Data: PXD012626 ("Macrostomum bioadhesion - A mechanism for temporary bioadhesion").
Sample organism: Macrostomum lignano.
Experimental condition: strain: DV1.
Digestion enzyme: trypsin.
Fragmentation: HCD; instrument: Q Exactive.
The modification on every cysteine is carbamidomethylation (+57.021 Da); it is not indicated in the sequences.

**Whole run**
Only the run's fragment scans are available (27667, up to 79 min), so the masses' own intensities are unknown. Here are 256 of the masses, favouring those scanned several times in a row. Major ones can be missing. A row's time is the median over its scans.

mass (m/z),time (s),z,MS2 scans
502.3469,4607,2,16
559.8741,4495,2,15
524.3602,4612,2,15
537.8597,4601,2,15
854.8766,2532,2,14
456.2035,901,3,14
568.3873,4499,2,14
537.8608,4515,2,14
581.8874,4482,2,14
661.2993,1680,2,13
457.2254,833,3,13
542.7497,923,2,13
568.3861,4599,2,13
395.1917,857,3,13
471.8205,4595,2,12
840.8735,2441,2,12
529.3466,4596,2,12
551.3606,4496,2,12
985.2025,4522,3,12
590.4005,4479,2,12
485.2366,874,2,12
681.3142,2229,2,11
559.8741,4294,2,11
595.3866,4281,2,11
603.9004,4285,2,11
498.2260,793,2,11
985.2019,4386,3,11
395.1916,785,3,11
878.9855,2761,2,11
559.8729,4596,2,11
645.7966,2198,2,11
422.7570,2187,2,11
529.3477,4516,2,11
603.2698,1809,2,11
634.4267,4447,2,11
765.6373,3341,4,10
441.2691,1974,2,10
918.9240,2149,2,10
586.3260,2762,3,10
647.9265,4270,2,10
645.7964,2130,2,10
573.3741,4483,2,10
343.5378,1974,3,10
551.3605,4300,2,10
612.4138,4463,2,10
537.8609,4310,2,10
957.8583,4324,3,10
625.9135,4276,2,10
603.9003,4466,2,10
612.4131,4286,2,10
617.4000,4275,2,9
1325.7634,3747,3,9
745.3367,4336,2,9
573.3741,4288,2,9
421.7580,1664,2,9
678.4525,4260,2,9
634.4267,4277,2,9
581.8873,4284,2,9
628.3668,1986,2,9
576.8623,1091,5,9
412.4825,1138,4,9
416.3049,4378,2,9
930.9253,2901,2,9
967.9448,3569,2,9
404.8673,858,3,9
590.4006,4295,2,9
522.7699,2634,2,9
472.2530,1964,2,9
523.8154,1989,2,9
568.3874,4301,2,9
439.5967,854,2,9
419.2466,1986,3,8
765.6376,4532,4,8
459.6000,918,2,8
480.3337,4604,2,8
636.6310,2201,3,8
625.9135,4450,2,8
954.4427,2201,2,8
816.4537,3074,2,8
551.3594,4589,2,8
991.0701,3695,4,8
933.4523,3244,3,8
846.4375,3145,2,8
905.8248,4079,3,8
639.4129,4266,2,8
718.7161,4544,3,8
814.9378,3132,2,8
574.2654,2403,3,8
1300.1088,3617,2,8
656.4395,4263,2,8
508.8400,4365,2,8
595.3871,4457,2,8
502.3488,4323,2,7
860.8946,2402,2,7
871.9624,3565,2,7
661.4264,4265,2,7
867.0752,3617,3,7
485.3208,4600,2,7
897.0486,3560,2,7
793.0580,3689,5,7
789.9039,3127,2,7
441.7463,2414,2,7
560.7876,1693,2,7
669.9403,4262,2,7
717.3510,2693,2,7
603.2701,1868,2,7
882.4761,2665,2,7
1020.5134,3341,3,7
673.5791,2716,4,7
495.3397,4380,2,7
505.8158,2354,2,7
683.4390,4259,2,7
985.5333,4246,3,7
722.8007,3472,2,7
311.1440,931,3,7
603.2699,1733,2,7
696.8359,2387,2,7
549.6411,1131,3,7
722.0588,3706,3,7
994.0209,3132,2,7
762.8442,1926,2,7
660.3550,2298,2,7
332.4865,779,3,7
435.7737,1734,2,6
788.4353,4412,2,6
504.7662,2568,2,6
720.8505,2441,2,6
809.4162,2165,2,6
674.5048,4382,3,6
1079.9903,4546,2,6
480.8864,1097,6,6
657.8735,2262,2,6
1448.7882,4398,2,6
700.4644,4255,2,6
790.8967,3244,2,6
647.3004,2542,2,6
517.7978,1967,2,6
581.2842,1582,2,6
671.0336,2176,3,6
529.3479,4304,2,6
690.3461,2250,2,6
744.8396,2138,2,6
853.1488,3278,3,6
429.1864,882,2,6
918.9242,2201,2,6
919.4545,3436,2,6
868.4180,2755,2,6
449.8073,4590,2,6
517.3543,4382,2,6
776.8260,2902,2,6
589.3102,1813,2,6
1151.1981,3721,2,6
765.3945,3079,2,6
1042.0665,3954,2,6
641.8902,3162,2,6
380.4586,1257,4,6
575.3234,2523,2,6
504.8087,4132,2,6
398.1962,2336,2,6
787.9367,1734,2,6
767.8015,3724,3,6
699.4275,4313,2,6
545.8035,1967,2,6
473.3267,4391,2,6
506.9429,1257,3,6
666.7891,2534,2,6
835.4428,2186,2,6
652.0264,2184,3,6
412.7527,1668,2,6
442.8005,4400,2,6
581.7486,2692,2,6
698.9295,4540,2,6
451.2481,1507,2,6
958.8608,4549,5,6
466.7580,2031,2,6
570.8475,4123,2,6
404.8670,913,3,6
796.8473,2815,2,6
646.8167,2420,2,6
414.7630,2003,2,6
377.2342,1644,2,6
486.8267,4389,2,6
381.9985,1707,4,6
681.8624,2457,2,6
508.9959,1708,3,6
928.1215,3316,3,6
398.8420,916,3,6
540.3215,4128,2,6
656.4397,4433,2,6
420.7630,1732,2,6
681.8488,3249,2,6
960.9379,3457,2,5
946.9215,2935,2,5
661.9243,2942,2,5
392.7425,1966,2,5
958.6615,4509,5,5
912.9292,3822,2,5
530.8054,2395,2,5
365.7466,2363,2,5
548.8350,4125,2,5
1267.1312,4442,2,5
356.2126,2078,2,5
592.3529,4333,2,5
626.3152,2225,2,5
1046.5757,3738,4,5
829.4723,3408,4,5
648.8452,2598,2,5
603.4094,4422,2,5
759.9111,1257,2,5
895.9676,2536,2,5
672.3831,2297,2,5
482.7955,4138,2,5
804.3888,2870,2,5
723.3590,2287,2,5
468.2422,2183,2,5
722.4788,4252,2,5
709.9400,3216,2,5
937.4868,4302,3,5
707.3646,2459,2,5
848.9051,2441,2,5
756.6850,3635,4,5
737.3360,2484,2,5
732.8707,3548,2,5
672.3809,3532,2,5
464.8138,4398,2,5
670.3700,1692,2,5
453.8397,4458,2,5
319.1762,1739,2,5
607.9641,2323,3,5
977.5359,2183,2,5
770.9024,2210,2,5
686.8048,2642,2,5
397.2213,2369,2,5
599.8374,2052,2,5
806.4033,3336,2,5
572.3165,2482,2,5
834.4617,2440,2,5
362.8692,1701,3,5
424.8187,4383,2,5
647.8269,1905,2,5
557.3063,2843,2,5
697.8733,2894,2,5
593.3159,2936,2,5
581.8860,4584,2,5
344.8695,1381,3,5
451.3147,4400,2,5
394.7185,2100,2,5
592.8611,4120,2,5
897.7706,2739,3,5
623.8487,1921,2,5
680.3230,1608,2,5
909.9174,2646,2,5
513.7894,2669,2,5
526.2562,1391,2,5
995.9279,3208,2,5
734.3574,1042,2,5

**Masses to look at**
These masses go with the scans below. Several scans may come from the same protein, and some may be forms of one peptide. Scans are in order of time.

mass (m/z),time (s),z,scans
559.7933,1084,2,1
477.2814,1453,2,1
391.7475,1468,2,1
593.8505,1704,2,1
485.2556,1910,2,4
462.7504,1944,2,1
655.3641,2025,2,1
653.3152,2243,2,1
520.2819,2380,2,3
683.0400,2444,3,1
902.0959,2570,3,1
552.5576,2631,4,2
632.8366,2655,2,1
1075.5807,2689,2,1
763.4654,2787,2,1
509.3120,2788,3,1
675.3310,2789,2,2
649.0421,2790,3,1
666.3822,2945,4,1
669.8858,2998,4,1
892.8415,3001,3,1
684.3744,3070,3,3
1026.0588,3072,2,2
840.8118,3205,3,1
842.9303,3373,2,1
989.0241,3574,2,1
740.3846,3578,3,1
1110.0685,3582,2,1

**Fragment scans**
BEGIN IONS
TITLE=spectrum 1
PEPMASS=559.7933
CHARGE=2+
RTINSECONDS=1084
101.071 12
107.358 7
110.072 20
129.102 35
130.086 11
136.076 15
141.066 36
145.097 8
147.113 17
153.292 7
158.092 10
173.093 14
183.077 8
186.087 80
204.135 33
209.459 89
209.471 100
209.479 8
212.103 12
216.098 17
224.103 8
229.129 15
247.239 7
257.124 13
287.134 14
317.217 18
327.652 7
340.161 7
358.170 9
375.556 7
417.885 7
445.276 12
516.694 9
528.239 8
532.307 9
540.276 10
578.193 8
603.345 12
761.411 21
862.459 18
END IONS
Peptide: GGAATGTASGAIGK (prob. 99%)
Source protein: Protein MIX23 (A0A1I8H309)
What each peak is:
186.09	b3
129.10	y1-18
204.14	y2
761.41	y9
862.46	y10
317.22	y3
147.11	y1
216.10	int ASG
229.13	a4
287.13	int ASGA
257.12	b4
603.35	y7
445.28	y5
130.09	y1-17
158.09	a3
532.31	y6
358.17	b5
340.16	b5-18

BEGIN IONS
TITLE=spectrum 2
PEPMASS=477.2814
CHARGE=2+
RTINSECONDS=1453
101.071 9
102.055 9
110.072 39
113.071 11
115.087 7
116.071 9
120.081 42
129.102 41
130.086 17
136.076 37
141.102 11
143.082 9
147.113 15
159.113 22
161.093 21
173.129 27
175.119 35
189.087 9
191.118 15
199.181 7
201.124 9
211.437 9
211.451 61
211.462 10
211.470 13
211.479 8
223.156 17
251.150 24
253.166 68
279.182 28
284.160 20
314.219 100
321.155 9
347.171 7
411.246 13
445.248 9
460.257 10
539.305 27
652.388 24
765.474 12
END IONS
Peptide: TSLLQHVR (prob. 99%)
Source protein: C2H2-type domain-containing protein (BOX15_Mlig020568g2, A0A267GAR8)
What each peak is:
110.07	immonium H
175.12	y1
539.31	y4
652.39	y5
161.09	a2
284.16	b3-18
411.25	y3
765.47	y6
189.09	b2
101.07	immonium Q

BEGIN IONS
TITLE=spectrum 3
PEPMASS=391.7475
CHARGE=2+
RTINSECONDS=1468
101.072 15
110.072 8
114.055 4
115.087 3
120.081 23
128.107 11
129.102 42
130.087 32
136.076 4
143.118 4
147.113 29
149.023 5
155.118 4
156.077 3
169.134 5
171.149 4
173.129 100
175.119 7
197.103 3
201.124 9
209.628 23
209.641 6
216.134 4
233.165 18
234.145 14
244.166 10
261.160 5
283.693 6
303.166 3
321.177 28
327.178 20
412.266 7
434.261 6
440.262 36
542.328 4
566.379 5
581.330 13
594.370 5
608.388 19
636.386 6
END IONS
Peptide: [Acetyl]-AGRLPVK (prob. 98%)
Source protein: Chromatin target of PRMT1 protein C-terminal domain-containing protein (BOX15_Mlig001541g1, A0A267FW34)
What each peak is:
129.10	y1-18
440.26	b4
130.09	y1-17
147.11	y1
327.18	b3
608.39	a6
412.27	a4
636.39	b6
114.06	b1

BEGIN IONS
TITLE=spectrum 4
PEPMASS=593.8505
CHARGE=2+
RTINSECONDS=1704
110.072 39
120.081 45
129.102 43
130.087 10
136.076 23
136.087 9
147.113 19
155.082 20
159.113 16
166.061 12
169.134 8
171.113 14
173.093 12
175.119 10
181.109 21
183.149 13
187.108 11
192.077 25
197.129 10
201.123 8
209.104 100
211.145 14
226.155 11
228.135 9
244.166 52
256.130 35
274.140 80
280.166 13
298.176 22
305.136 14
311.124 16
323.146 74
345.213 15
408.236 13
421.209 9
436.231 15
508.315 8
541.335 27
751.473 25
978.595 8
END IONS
Peptide: AHNIPLPVTPK (prob. 99%)
Source protein: Uncharacterized protein (BOX15_Mlig018132g1, A0A267H949)
What each peak is:
209.10	b2
323.15	b3
244.17	y2
129.10	y1-18
110.07	immonium H
541.34	y5
751.47	y7
298.18	int PVT
181.11	a2
147.11	y1
436.23	b4
345.21	y3
211.15	int IP
305.14	b3-18
280.17	int PVT-18
183.15	int IP-28
408.24	a4
226.16	y2-18
130.09	y1-17
197.13	int PV
228.14	int NI
978.60	y9
169.13	int PV-28
508.32	int PLPVT
201.12	int VT

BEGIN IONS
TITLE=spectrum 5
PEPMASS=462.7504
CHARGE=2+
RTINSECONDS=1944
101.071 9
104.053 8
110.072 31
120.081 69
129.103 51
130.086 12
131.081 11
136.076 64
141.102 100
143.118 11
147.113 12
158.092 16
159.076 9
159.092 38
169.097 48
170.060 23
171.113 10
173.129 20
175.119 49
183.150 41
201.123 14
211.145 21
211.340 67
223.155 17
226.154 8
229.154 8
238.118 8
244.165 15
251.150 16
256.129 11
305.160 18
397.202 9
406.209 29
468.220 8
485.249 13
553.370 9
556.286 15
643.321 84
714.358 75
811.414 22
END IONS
Peptide: LPASAYFR (prob. 99%)
Source protein: Protein MIX23 (A0A1I8H309)
What each peak is:
141.10	int PA-28
643.32	y5
714.36	y6
120.08	immonium F
136.08	immonium Y
175.12	y1
169.10	int PA
183.15	a2
406.21	y7(2+)
811.41	y7
211.15	b2
305.16	y2-17
158.09	y1-17
556.29	y4
485.25	y3
256.13	int PAS
131.08	int AS-28
159.08	int AS
397.20	y7-18(2+)
238.12	int PAS-18
468.22	y3-17

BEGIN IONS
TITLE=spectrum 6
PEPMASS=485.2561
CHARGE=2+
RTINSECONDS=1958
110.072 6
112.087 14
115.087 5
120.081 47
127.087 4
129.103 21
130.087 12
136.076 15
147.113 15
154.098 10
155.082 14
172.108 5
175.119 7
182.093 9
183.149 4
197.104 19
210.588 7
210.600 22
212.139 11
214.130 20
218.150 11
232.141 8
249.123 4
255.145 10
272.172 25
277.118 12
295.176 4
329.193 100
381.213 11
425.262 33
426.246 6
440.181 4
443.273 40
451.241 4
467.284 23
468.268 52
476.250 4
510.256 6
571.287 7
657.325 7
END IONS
Peptide: QALFEYAK (prob. 99%)
Source protein: Uncharacterized protein (BOX15_Mlig018132g1, A0A267H949)
What each peak is:
120.08	immonium F
129.10	y1-18
136.08	immonium Y
147.11	y1
130.09	y1-17
218.15	y2
381.21	y3
182.09	b2-18
657.33	y5
571.29	b5-18
510.26	y4
172.11	a2
295.18	b3-18
476.25	parent-18(2+)
440.18	int FEY

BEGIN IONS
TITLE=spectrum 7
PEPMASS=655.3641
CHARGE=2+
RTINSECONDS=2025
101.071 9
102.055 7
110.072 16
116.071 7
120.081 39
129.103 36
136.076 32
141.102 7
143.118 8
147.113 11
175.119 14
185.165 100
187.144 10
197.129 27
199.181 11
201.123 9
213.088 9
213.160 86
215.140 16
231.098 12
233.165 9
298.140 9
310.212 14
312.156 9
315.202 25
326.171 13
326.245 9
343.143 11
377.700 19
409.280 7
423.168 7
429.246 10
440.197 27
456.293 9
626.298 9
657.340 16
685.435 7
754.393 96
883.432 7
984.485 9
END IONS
Peptide: VLLTEPPMNPAK (prob. 99%)
Source protein: Uncharacterized protein (BOX15_Mlig010197g7, A0A267HA45)
What each peak is:
185.17	a2
754.39	y7
213.16	b2
129.10	y1-18
197.13	int LT-18
440.20	int PPMN
315.20	y3
377.70	y7(2+)
215.14	int LT
657.34	y6
231.10	int TE
147.11	y1
343.14	int PMN
429.25	y4
187.14	int LT-28
984.49	y9
326.25	b3
213.09	int TE-18
201.12	y2-17
409.28	b4-18
883.43	y8
102.06	immonium E

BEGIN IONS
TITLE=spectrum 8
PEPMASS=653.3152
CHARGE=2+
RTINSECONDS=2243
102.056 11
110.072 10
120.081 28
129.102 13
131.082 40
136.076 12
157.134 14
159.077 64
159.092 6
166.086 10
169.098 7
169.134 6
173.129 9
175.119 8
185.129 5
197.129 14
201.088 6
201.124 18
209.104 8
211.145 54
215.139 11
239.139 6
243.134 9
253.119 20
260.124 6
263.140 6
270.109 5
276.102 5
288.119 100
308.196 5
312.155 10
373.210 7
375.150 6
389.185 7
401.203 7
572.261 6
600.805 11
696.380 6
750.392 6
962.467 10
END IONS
Peptide: ALSSLFDHEMR (prob. 30%); none of these (prob. 70%)
Source protein: C2H2-type domain-containing protein (BOX15_Mlig020568g2, A0A267GAR8), if the peptide is right
What each peak is:
120.08	immonium F
157.13	a2
102.06	immonium E
110.07	immonium H
175.12	y1
572.26	y4
185.13	b2

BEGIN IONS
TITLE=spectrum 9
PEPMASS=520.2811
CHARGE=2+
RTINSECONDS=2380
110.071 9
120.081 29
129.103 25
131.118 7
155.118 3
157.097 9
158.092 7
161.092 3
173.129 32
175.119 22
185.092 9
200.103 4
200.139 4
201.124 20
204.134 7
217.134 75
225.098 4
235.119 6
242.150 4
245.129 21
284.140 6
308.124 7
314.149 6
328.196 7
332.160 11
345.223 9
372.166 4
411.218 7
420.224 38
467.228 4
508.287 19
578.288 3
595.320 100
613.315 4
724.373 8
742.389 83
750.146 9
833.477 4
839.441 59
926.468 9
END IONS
Peptide: ISPFSYGLR (prob. 99%)
Source protein: 60S acidic ribosomal protein P0 (A0A1I8IMU8)
What each peak is:
595.32	y5
742.39	y6
217.13	int PF-28
839.44	y7
420.22	y7(2+)
173.13	a2
120.08	immonium F
175.12	y1
245.13	int PF
201.12	b2
508.29	y4
332.16	int SPF
157.10	int SP-28
345.22	y3
185.09	int SP
926.47	y8
724.37	y6-18
308.12	int SYG
411.22	y7-18(2+)
328.20	y3-17
158.09	y1-17
314.15	int SPF-18
578.29	y5-17

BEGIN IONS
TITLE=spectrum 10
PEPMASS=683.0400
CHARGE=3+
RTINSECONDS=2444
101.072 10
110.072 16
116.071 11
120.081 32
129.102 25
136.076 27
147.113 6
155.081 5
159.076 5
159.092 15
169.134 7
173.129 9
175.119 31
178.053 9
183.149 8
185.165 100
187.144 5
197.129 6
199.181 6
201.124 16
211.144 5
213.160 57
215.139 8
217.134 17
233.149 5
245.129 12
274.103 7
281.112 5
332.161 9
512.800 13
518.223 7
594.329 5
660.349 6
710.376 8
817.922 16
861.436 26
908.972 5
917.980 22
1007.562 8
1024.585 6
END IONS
Peptide: IVLSGGTTMYPGLPSRLER (prob. 90%)
Source protein: Uncharacterized protein (BOX15_Mlig010197g7, A0A267HA45)
What each peak is:
185.17	a2
213.16	b2
175.12	y1
136.08	immonium Y
861.44	y16(2+)
917.98	y17(2+)
201.12	int LS
817.92	y15(2+)
512.80	y9(2+)
173.13	int LS-28
1007.56	y9-17
710.38	y12(2+)
183.15	int LP-28
1024.59	y9
155.08	int PG
594.33	y10(2+)
211.14	int LP
908.97	y17-18(2+)
159.08	int GT

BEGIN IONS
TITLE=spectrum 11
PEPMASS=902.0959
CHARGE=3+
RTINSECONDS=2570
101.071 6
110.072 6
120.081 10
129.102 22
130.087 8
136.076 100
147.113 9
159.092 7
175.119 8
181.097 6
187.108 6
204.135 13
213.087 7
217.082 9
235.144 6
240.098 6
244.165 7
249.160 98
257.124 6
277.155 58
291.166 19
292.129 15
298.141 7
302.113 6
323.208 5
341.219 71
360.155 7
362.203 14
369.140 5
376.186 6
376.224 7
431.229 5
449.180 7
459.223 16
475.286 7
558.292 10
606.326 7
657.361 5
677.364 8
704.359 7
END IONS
Peptide: LYVSEYQQEGELDDETKAMLASGK (prob. 90%)
Source protein: RNA helicase (A0A1I8IM45)
What each peak is:
136.08	immonium Y
249.16	a2
277.16	b2
129.10	y1-18
291.17	y3
292.13	int YQ
362.20	y4
204.14	y2
217.08	int SE
147.11	y1
677.36	y7
130.09	y1-17
376.22	b3
606.33	y6
475.29	y5
257.12	int QQ
101.07	immonium Q
187.11	y2-17

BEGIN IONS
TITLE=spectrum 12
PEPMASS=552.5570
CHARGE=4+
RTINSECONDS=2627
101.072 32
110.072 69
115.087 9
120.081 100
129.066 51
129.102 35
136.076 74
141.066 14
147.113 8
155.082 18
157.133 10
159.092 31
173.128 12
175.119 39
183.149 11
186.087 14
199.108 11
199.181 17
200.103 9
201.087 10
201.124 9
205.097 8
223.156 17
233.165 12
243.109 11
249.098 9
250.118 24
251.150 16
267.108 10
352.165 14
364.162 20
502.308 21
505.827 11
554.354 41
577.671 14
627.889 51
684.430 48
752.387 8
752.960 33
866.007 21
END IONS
Peptide: AGANYPEHIFPSLVGRPILR (prob. 90%)
Source protein: Uncharacterized protein (BOX15_Mlig010197g7, A0A267HA45)
What each peak is:
120.08	immonium F
136.08	immonium Y
110.07	immonium H
627.89	y11(2+)
129.07	b2
684.43	y12(2+)
554.35	y10(2+)
175.12	y1
752.96	y13(2+)
101.07	a2
502.31	y13(3+)
866.01	y15(2+)
364.16	int PEH
223.16	int HI-28
251.15	int HI
577.67	y15(3+)
186.09	int AN
173.13	int SL-28
243.11	int GAN
505.83	y9(2+)
267.11	int EH
201.12	int SL
200.10	b3
249.10	int EH-18

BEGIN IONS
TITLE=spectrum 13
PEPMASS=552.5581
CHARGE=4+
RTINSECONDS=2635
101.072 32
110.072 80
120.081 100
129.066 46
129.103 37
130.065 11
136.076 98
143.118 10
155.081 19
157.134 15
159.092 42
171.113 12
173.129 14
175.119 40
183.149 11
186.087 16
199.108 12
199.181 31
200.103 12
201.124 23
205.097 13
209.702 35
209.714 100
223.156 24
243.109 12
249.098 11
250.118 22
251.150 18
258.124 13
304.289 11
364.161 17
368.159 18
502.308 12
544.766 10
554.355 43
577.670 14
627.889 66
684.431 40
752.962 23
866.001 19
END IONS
Same precursor as scan 12 and at about the same time. The peaks in common include scan 12's y1, y10(2+), y11(2+), y12(2+), y13(2+), y13(3+), y15(2+) and y15(3+).
Peptide: AGANYPEHIFPSLVGRPILR (prob. 90%)
Source protein: Uncharacterized protein (BOX15_Mlig010197g7, A0A267HA45)
What each peak is:
120.08	immonium F
136.08	immonium Y
110.07	immonium H
627.89	y11(2+)
129.07	b2
554.36	y10(2+)
684.43	y12(2+)
175.12	y1
101.07	a2
223.16	int HI-28
752.96	y13(2+)
201.12	int SL
866.00	y15(2+)
251.15	int HI
364.16	int PEH
186.09	int AN
577.67	y15(3+)
173.13	int SL-28
502.31	y13(3+)
243.11	int GAN
200.10	b3

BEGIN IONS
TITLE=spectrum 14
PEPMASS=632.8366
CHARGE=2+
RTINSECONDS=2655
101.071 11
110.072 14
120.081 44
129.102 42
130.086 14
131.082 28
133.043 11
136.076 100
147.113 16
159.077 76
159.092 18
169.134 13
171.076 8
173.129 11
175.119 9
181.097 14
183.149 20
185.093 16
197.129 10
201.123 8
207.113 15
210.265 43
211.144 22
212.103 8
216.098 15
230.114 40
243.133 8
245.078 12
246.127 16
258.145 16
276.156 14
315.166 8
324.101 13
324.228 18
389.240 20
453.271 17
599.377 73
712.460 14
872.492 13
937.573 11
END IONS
Peptide: TGAYCIPLLEK (prob. 99%)
Source protein: RNA helicase (A0A1I8IM45)
What each peak is:
136.08	immonium Y
159.08	b2
599.38	y5
129.10	y1-18
230.11	b3
131.08	a2
211.14	int IP
389.24	y3
183.15	int IP-28
324.23	int IPL
453.27	int PLLE
147.11	y1
258.15	y2-18
712.46	y6
130.09	y1-17
276.16	y2
872.49	y7
324.10	int YC
133.04	immonium C(cam)
243.13	int LE
212.10	b3-18

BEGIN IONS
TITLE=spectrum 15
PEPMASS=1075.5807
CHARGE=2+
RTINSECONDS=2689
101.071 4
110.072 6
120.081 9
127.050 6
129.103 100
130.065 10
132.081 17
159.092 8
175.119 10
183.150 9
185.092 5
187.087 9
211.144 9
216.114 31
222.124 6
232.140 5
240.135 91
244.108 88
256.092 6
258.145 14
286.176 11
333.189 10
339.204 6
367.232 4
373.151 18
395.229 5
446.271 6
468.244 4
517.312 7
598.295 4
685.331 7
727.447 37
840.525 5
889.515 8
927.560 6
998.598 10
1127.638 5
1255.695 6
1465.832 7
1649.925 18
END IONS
Peptide: GWEKPSPIQEASIPIALTGR (prob. 99%)
Source protein: RNA helicase (A0A1I8IM45)
What each peak is:
240.14	int EK-18
244.11	b2
727.45	y7
216.11	a2
1649.93	y16
373.15	b3
258.15	int EK
286.18	int ALT
998.60	y10
175.12	y1
333.19	y3
183.15	int PI-28
211.14	int PI
889.52	y17(2+)
159.09	immonium W
517.31	y5
1465.83	y14
685.33	b6
339.20	int PIQ
1255.70	y12
446.27	y4
927.56	y9
1127.64	y11
232.14	y2
185.09	int PS
840.53	y8
395.23	int PSPI
598.30	b5
468.24	int PIQE
101.07	immonium Q

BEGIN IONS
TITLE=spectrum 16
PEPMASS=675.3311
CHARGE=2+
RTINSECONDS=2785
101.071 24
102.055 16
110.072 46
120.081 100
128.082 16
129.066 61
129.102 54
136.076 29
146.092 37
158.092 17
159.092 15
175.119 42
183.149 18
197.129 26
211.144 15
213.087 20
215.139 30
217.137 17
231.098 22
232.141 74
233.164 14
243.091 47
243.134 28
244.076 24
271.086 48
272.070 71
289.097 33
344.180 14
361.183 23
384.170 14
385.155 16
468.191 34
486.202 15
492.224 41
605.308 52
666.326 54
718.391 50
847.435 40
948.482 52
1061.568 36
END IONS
Peptide: QCLTELLMEGR (prob. 99%)
Source protein: Uncharacterized protein (BOX15_Mlig013378g2, A0A267FTU0)
What each peak is:
232.14	y2
272.07	b2-17
666.33	parent-18(2+)
948.48	y8
605.31	y5
718.39	y6
271.09	b2-18
175.12	y1
492.22	y4
847.44	y7
1061.57	y9
289.10	b2
215.14	int LT
243.13	int EL
197.13	int LT-18
101.07	a1
361.18	y3
231.10	int TE
213.09	int TE-18
158.09	y1-17
385.16	b3-17
102.06	immonium E
486.20	b4-17
344.18	int LTE
384.17	b3-18

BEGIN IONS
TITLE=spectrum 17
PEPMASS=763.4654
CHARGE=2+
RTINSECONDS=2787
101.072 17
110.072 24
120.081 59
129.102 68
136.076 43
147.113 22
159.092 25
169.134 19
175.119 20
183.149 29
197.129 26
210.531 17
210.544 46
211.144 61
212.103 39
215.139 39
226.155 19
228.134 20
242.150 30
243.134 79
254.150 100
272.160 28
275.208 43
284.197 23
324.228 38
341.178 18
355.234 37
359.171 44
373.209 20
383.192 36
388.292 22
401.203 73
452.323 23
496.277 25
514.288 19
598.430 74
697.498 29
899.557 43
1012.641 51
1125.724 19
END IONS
Peptide: GTIEILSDVPLIKK (prob. 99%)
Source protein: 60S acidic ribosomal protein P0 (A0A1I8IMU8)
What each peak is:
254.15	b3-18
598.43	y5
401.20	b4
129.10	y1-18
1012.64	y9
275.21	y2
899.56	y8
324.23	int PLI
383.19	b4-18
697.50	y6
272.16	b3
496.28	b5-18
452.32	int PLIK
147.11	y1
388.29	y3
373.21	a4
514.29	b5
1125.72	y10

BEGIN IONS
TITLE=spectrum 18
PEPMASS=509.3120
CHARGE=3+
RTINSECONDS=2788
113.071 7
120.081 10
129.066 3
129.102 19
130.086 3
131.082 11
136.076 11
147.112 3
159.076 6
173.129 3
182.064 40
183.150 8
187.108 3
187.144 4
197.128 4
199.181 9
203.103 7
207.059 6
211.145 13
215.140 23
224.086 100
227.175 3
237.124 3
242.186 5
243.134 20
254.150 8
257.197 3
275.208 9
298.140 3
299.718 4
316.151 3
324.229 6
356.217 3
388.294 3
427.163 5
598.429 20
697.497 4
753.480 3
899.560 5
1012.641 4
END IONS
The same neutral mass as scan 17, at another charge and at about the same time. The peaks in common include scan 17's y1, y2, y3, y5, y6, y8 and y9.
Peptide: GTIEILSDVPLIKK (prob. 99%)
Source protein: 60S acidic ribosomal protein P0 (A0A1I8IMU8)
What each peak is:
598.43	y5
129.10	y1-18
131.08	a2
275.21	y2
254.15	b3-18
159.08	b2
899.56	y8
299.72	y5(2+)
1012.64	y9
697.50	y6
257.20	y2-18
388.29	y3
147.11	y1
130.09	y1-17

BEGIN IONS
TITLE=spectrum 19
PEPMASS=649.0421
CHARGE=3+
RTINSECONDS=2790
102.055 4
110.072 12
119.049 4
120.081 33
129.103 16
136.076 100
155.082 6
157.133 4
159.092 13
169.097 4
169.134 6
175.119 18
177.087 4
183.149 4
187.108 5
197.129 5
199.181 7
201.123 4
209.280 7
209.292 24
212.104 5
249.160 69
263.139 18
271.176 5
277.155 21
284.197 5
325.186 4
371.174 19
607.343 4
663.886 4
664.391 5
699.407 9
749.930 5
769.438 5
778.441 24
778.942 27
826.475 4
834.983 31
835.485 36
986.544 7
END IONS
Peptide: YLLGTALARPCIASGIIR (prob. 90%)
Source protein: Uncharacterized protein (BOX15_Mlig018132g1, A0A267H949)
What each peak is:
136.08	immonium Y
249.16	a2
835.49	y16(2+) 13C
834.98	y16(2+)
778.94	y15(2+) 13C
778.44	y15(2+)
277.16	b2
371.17	int PCI
175.12	y1
699.41	y13(2+)
986.54	y9
271.18	y2-17
284.20	int LLG
749.93	y14(2+)
664.39	y12(2+) 13C
769.44	y15-18(2+)
663.89	y12(2+)
826.48	y16-17(2+)
607.34	y11(2+)

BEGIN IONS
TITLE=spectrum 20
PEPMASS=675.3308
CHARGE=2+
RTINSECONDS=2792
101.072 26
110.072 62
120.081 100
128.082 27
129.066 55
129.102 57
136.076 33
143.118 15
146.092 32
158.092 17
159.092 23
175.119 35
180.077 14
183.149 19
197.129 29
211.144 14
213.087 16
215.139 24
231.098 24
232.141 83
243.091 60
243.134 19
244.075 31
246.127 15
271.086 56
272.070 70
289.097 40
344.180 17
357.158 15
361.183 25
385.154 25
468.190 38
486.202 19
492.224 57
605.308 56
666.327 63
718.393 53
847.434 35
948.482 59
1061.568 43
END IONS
The same precursor as scan 16 and at about the same time. Shared peaks include that scan's y2, y3, y4, y5, y6, y7, y8 and y9.
Peptide: QCLTELLMEGR (prob. 99%)
Source protein: Uncharacterized protein (BOX15_Mlig013378g2, A0A267FTU0)
What each peak is:
232.14	y2
272.07	b2-17
666.33	parent-18(2+)
948.48	y8
492.22	y4
605.31	y5
271.09	b2-18
718.39	y6
1061.57	y9
289.10	b2
847.43	y7
175.12	y1
197.13	int LT-18
101.07	a1
385.15	b3-17
361.18	y3
215.14	int LT
231.10	int TE
486.20	b4-17
243.13	int EL
158.09	y1-17
344.18	int LTE
213.09	int TE-18

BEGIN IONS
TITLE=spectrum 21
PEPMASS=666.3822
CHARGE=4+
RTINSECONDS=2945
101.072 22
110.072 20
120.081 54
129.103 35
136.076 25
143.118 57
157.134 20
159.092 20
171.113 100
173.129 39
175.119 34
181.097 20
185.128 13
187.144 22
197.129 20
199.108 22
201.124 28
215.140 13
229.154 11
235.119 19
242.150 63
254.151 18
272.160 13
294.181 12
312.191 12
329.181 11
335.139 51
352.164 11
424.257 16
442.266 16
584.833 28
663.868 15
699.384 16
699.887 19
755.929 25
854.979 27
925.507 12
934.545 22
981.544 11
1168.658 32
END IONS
Peptide: VAALSLQLGTPTLASAPHSIVNAFKR (prob. 90%)
Source protein: a variant or close relative of 60S acidic ribosomal protein P0 (A0A1I8IMU8)
What each peak is:
171.11	b2
242.15	b3
143.12	a2
120.08	immonium F
173.13	int LS-28
175.12	y1
1168.66	y10
201.12	int LS
584.83	y10(2+)
854.98	y16(2+)
755.93	y14(2+)
187.14	int TL-28
199.11	int TP
101.07	immonium Q
934.55	y8
110.07	immonium H
157.13	int AL-28
197.13	int TL-18
181.10	int TP-18
235.12	int PH
699.89	y13(2+) 13C
254.15	int ALS-18
442.27	b5
699.38	y13(2+)
424.26	y7(2+)
663.87	y12(2+)
215.14	int TL
185.13	int AL
272.16	int ALS
925.51	y18-17(2+)
312.19	y8(3+)
329.18	int SLQ
981.54	y19-18(2+)

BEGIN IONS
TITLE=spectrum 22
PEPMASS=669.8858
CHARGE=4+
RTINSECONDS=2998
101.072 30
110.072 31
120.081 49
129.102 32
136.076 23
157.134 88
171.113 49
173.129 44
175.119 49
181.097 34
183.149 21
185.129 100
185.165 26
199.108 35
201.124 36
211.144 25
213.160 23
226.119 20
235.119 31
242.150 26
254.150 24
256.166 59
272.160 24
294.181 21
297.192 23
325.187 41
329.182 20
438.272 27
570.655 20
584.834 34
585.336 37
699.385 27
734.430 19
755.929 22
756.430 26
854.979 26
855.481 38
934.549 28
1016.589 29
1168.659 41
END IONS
Peptide: IAALSLQLGTPTLASAPHSIVNAFKR (prob. 90%)
Source protein: 60S acidic ribosomal protein P0 (A0A1I8IMU8)
What each peak is:
185.13	b2
157.13	a2
256.17	b3
120.08	immonium F
175.12	y1
171.11	int LG
173.13	int LS-28
1168.66	y10
855.48	y16(2+) 13C
585.34	y10(2+) 13C
201.12	int LS
199.11	int TP
181.10	int TP-18
584.83	y10(2+)
235.12	int PH
110.07	immonium H
101.07	immonium Q
934.55	y8
438.27	b5-18
699.39	y13(2+)
854.98	y16(2+)
185.17	int IV-28
756.43	y14(2+) 13C
242.15	int LQ
272.16	int ALS
254.15	int ALS-18
213.16	int IV
755.93	y14(2+)
329.18	int SLQ
734.43	y6

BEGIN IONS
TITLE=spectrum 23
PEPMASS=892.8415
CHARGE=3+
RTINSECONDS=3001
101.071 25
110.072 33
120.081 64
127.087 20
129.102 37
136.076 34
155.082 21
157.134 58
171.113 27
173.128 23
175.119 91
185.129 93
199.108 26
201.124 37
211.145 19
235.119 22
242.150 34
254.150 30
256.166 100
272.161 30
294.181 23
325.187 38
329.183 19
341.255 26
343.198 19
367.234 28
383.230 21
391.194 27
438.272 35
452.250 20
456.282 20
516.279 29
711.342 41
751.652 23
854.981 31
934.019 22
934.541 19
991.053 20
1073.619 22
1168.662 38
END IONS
The same neutral mass as scan 22, in a different charge state and at about the same time. The peaks in common include scan 22's b2, b3, y1, y8, y10 and y16(2+).
Peptide: IAALSLQLGTPTLASAPHSIVNAFKR (prob. 85%); none of these (prob. 15%)
Source protein: 60S acidic ribosomal protein P0 (A0A1I8IMU8)
What each peak is:
256.17	b3
185.13	b2
175.12	y1
120.08	immonium F
157.13	a2
1168.66	y10
201.12	int LS
438.27	b5-18
242.15	int LQ
110.07	immonium H
854.98	y16(2+)
272.16	int ALS
254.15	int ALS-18
171.11	int LG
199.11	int TP
101.07	immonium Q
173.13	int LS-28
235.12	int PH
934.02	y18(2+)
383.23	int PTLA
456.28	b5
343.20	int AALS
329.18	int SLQ
934.54	y8

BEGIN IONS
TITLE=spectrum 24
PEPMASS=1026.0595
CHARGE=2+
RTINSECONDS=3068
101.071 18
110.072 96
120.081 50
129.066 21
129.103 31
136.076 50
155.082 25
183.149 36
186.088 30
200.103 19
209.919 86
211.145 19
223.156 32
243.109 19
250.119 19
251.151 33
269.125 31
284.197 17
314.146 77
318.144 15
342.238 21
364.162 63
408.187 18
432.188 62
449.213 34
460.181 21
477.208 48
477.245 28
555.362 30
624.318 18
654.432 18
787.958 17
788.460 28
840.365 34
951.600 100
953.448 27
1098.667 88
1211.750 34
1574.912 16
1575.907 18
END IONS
Compared with scan 12, this peptide measures about 156.09 Da lighter. Shared peaks include that scan's b2 and b3. Moved by the same mass, divided by the ion's charge: scan 12's y15(2+) to 787.96 (y14(2+) here).
Peptide: AGANYPEHIFPSLVGRPIL (prob. 99%)
Source protein: Uncharacterized protein (BOX15_Mlig010197g7, A0A267HA45)
What each peak is:
951.60	y9
110.07	immonium H
1098.67	y10
314.15	b4
364.16	int PEH
136.08	immonium Y
120.08	immonium F
477.21	b5
183.15	int PI-28
449.21	a5
840.37	b8
1211.75	y11
251.15	int HI
223.16	int HI-28
555.36	y5
186.09	int AN
477.25	int PEHI
788.46	y14(2+) 13C
953.45	b9
460.18	b5-17
129.07	b2
342.24	y3
243.11	int GAN
211.15	int PI
200.10	b3
654.43	y6
1575.91	y14 13C
624.32	int PEHIF
101.07	a2
787.96	y14(2+)
1574.91	y14

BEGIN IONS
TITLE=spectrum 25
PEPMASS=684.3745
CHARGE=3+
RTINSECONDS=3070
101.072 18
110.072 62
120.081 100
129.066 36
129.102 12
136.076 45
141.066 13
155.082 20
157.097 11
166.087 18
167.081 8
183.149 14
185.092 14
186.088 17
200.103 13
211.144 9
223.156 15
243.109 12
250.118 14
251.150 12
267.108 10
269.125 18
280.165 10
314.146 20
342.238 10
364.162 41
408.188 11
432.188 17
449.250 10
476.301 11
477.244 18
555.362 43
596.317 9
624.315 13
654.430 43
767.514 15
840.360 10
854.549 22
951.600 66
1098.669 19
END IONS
Same neutral mass as scan 24, in a different charge state and at about the same time. The peaks in common include that scan's b3, b4, b8, y3, y5, y6, y9 and y10.
Peptide: AGANYPEHIFPSLVGRPIL (prob. 99%)
Source protein: Uncharacterized protein (BOX15_Mlig010197g7, A0A267HA45)
What each peak is:
120.08	immonium F
951.60	y9
110.07	immonium H
136.08	immonium Y
555.36	y5
654.43	y6
364.16	int PEH
129.07	b2
854.55	y8
314.15	b4
1098.67	y10
101.07	a2
477.24	int PEHI
186.09	int AN
223.16	int HI-28
767.51	y7
185.09	int PS
183.15	int PI-28
624.32	int PEHIF
200.10	b3
129.10	int VG-28
243.11	int GAN
251.15	int HI
476.30	y9(2+)
157.10	int VG
267.11	int EH
840.36	b8
342.24	y3
211.14	int PI
167.08	int PS-18

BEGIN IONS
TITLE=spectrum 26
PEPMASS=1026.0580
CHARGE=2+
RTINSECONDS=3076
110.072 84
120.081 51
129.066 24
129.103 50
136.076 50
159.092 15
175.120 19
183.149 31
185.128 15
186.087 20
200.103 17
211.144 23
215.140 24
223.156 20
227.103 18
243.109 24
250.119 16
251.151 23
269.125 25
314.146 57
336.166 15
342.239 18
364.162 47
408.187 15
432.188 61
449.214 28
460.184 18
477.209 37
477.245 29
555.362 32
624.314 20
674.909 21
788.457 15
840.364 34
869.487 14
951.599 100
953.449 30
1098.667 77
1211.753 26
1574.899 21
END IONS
The same neutral mass as scan 25, in a different charge state and at about the same time. Shared peaks include scan 25's b2, b3, b4, b8, y3, y5, y9 and y10.
Peptide: AGANYPEHIFPSLVGRPIL (prob. 99%)
Source protein: Uncharacterized protein (BOX15_Mlig010197g7, A0A267HA45)
What each peak is:
951.60	y9
110.07	immonium H
1098.67	y10
314.15	b4
120.08	immonium F
136.08	immonium Y
364.16	int PEH
477.21	b5
840.36	b8
555.36	y5
183.15	int PI-28
953.45	b9
477.25	int PEHI
449.21	a5
1211.75	y11
129.07	b2
243.11	int GAN
251.15	int HI
211.14	int PI
674.91	y12(2+)
1574.90	y14
223.16	int HI-28
186.09	int AN
624.31	int PEHIF
460.18	b5-17
342.24	y3
227.10	int PE
200.10	b3
869.49	y15(2+)

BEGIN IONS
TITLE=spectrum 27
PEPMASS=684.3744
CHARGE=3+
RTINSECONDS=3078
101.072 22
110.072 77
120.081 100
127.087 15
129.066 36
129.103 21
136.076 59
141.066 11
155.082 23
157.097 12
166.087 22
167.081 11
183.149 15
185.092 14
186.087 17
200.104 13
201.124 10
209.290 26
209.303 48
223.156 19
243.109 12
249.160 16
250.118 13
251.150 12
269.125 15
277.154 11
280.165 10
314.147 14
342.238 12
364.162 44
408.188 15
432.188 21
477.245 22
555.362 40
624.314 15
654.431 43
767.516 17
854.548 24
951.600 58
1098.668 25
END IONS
Same neutral mass as scan 26, in a different charge state and at about the same time. Shared peaks include that scan's b2, b3, b4, y3, y5, y9 and y10.
Peptide: AGANYPEHIFPSLVGRPIL (prob. 99%)
Source protein: Uncharacterized protein (BOX15_Mlig010197g7, A0A267HA45)
What each peak is:
120.08	immonium F
110.07	immonium H
136.08	immonium Y
951.60	y9
364.16	int PEH
654.43	y6
555.36	y5
129.07	b2
1098.67	y10
854.55	y8
477.25	int PEHI
101.07	a2
129.10	int VG-28
223.16	int HI-28
186.09	int AN
767.52	y7
624.31	int PEHIF
185.09	int PS
314.15	b4
200.10	b3
342.24	y3
243.11	int GAN
251.15	int HI
157.10	int VG
167.08	int PS-18
201.12	int SL

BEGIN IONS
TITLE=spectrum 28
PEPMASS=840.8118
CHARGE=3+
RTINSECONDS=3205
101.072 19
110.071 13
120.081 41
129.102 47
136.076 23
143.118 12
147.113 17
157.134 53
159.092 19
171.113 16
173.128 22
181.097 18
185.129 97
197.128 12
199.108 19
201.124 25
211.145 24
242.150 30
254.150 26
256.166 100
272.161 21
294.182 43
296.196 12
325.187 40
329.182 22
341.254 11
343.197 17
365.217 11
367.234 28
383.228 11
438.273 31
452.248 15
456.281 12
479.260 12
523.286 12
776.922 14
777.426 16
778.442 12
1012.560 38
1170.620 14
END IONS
Compared with scan 23, this peptide measures about 156.09 Da lighter. Shared peaks include scan 23's b2, b3 and b5. Moved by the same mass, divided by the ion's charge: that scan's y8 to 778.44 (y7 here), y10 to 1012.56 (y9 here), y16(2+) to 776.92 (y15(2+) here).
Peptide: IAALSLQLGTPTLASAPHSIVNAFK (prob. 85%); none of these (prob. 15%)
Source protein: 60S acidic ribosomal protein P0 (A0A1I8IMU8)
What each peak is:
256.17	b3
185.13	b2
157.13	a2
129.10	y1-18
294.18	y2
120.08	immonium F
1012.56	y9
438.27	b5-18
242.15	int LQ
254.15	int ALS-18
201.12	int LS
173.13	int LS-28
329.18	int SLQ
272.16	int ALS
101.07	immonium Q
199.11	int TP
181.10	int TP-18
147.11	y1
343.20	int AALS
777.43	y15(2+) 13C
171.11	int LG
776.92	y15(2+)
1170.62	y11
110.07	immonium H
456.28	b5
778.44	y7
143.12	int LG-28
479.26	y4
365.22	y3
383.23	int PTLA

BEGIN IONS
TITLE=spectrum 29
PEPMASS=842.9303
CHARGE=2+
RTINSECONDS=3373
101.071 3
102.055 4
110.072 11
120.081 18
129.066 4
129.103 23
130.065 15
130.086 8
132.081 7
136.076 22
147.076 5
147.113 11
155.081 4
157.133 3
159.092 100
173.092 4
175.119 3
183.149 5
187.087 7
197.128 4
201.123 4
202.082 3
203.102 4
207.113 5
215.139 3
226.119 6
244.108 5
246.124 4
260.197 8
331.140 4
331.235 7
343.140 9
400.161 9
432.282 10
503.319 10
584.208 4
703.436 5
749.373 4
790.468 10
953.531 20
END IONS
Peptide: SSWGSNIYSSIATALK (prob. 99%)
Source protein: C2H2-type domain-containing protein (BOX15_Mlig020568g2, A0A267GAR8)
What each peak is:
159.09	immonium W
129.10	y1-18
136.08	immonium Y
953.53	y9
147.11	y1
790.47	y8
503.32	y5
432.28	y4
400.16	b4-18
343.14	b3-18
130.09	y1-17
260.20	y2
331.24	y3
703.44	y7
244.11	int WG
147.08	a2
201.12	int SI
331.14	int SWG
155.08	int AT-18
173.09	int AT
202.08	int SN

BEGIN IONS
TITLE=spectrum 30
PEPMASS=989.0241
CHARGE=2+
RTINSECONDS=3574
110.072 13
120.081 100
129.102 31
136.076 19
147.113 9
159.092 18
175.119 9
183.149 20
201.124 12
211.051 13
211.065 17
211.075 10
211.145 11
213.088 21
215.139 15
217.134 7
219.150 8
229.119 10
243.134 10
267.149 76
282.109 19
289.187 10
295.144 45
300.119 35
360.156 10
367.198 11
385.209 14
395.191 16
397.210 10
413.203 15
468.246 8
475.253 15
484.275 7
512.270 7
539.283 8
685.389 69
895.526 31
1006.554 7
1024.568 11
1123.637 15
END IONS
Peptide: FFFPDSIVEPIPIGEAAK (prob. 90%)
Source protein: Nucleoside diphosphate kinase homolog 5 (A0A1I8G3I3)
What each peak is:
120.08	immonium F
267.15	a2
685.39	y7
295.14	b2
300.12	int PDS
895.53	y9
129.10	y1-18
213.09	int PD
183.15	int PI-28
282.11	int PDS-18
413.20	int PDSI
475.25	y5
1123.64	y11
201.12	y2-17
211.15	int PI
1024.57	y10
229.12	int VE
289.19	y3
360.16	int FPD
397.21	int PIGE
147.11	y1
539.28	int PIGEAA
468.25	int PIGEA
1006.55	y10-18
512.27	int PDSIV

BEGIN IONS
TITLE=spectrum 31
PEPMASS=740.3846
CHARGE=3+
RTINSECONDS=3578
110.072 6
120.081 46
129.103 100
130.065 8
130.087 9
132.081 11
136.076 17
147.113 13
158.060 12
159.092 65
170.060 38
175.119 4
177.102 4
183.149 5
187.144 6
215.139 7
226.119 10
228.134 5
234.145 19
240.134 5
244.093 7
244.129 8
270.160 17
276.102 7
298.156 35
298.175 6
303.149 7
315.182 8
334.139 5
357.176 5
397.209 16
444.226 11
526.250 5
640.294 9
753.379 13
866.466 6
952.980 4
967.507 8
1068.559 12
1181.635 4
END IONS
Peptide: WKEGFFDKLTTLLNEYSK (prob. 99%)
Source protein: 60S acidic ribosomal protein P0 (A0A1I8IMU8)
What each peak is:
129.10	y1-18
159.09	immonium W
120.08	immonium F
298.16	b2-17
234.15	y2
136.08	immonium Y
397.21	y3
147.11	y1
753.38	y6
1068.56	y9
444.23	b3
130.09	y1-17
640.29	y5
315.18	b2
244.13	int DK
967.51	y8
215.14	int LT
244.09	int NE
187.14	int LT-28
866.47	y7
526.25	y4
357.18	int LNE
334.14	int EGF
228.13	int LN
952.98	y16(2+)
1181.64	y10

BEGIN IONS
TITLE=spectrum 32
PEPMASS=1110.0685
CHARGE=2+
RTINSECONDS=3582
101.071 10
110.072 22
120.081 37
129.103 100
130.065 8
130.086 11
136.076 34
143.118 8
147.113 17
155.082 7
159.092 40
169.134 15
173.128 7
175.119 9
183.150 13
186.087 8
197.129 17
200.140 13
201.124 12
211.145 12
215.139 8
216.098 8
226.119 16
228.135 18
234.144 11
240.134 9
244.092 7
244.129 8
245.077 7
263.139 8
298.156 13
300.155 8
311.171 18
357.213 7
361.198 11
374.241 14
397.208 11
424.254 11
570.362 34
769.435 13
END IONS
The same neutral mass as scan 31, at another charge and at about the same time. Recurring here: that scan's y1, y2 and y3.
Peptide: WKEGFFDKLTTLLNEYSK (prob. 60%); none of these (prob. 40%)
Source protein: 60S acidic ribosomal protein P0 (A0A1I8IMU8), if the peptide is right
What each peak is:
129.10	y1-18
159.09	immonium W
120.08	immonium F
136.08	immonium Y
147.11	y1
298.16	b2-17
397.21	y3
234.14	y2
130.09	y1-17
357.21	int DKL

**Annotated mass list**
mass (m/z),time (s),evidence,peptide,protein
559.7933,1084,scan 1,GGAATGTASGAIGK,Protein MIX23 (A0A1I8H309)
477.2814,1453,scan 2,TSLLQHVR,C2H2-type domain-containing protein (A0A267GAR8)
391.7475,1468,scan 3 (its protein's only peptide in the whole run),[Acetyl]-AGRLPVK,Chromatin target of PRMT1 protein C-terminal domain-containing protein (A0A267FW34) (rests on one peptide)
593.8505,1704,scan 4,AHNIPLPVTPK,Uncharacterized protein (A0A267H949)
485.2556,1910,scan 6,QALFEYAK,Uncharacterized protein (A0A267H949)
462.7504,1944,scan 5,LPASAYFR,Protein MIX23 (A0A1I8H309)
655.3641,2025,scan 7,VLLTEPPMNPAK,Uncharacterized protein (A0A267HA45)
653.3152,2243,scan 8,ALSSLFDHEMR (only a guess),"C2H2-type domain-containing protein (A0A267GAR8), if the peptide is right"
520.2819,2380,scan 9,ISPFSYGLR,60S acidic ribosomal protein P0 (A0A1I8IMU8)
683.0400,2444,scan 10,IVLSGGTTMYPGLPSRLER,Uncharacterized protein (A0A267HA45)
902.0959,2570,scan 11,LYVSEYQQEGELDDETKAMLASGK,RNA helicase (A0A1I8IM45)
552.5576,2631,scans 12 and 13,AGANYPEHIFPSLVGRPILR,Uncharacterized protein (A0A267HA45)
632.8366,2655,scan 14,TGAYCIPLLEK,RNA helicase (A0A1I8IM45)
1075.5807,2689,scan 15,GWEKPSPIQEASIPIALTGR,RNA helicase (A0A1I8IM45)
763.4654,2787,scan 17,GTIEILSDVPLIKK,60S acidic ribosomal protein P0 (A0A1I8IMU8)
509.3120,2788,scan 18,GTIEILSDVPLIKK,60S acidic ribosomal protein P0 (A0A1I8IMU8)
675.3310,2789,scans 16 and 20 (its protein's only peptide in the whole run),QCLTELLMEGR,Uncharacterized protein (A0A267FTU0) (rests on one peptide)
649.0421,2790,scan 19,YLLGTALARPCIASGIIR,Uncharacterized protein (A0A267H949)
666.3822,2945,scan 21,VAALSLQLGTPTLASAPHSIVNAFKR,a variant or close relative of 60S acidic ribosomal protein P0 (A0A1I8IMU8)
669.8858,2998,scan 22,IAALSLQLGTPTLASAPHSIVNAFKR,60S acidic ribosomal protein P0 (A0A1I8IMU8)
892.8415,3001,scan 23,IAALSLQLGTPTLASAPHSIVNAFKR,60S acidic ribosomal protein P0 (A0A1I8IMU8)
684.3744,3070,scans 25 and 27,AGANYPEHIFPSLVGRPIL,Uncharacterized protein (A0A267HA45)
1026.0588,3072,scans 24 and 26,AGANYPEHIFPSLVGRPIL,Uncharacterized protein (A0A267HA45)
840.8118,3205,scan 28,IAALSLQLGTPTLASAPHSIVNAFK,60S acidic ribosomal protein P0 (A0A1I8IMU8)
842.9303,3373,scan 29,SSWGSNIYSSIATALK,C2H2-type domain-containing protein (A0A267GAR8)
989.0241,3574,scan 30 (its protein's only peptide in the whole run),FFFPDSIVEPIPIGEAAK,Nucleoside diphosphate kinase homolog 5 (A0A1I8G3I3) (rests on one peptide)
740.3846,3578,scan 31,WKEGFFDKLTTLLNEYSK,60S acidic ribosomal protein P0 (A0A1I8IMU8)
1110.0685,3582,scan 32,WKEGFFDKLTTLLNEYSK (uncertain),"60S acidic ribosomal protein P0 (A0A1I8IMU8), if the peptide is right"

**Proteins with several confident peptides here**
- Scans 1 and 5: 2 peptides of Protein MIX23 (A0A1I8H309). These scans cover residues 485-492 and 544-557 of its 1778 residues.
- Scans 2 and 29: 2 peptides of C2H2-type domain-containing protein (BOX15_Mlig020568g2, A0A267GAR8). These scans cover residues 216-231 and 1181-1188 of its 1513 residues. Scan 8 may belong here too.
- Scans 4, 6 and 19: 3 peptides of Uncharacterized protein (BOX15_Mlig018132g1, A0A267H949). These scans cover residues 90-107 and 161-179 of its 415 residues.
- Scans 7, 10, 12, 13, 24, 25, 26 and 27: 4 peptides of Uncharacterized protein (BOX15_Mlig010197g7, A0A267HA45). These scans cover residues 32-51, 116-127 and 310-328 of its 404 residues.
- Scans 9, 17, 18, 21, 22, 23, 28 and 31: 6 peptides of 60S acidic ribosomal protein P0 (A0A1I8IMU8) or of its close relatives. Scan 32 may belong here too.
- Scans 11, 14 and 15: 3 peptides of RNA helicase (A0A1I8IM45). These scans cover residues 57-76, 89-99 and 409-432 of its 448 residues.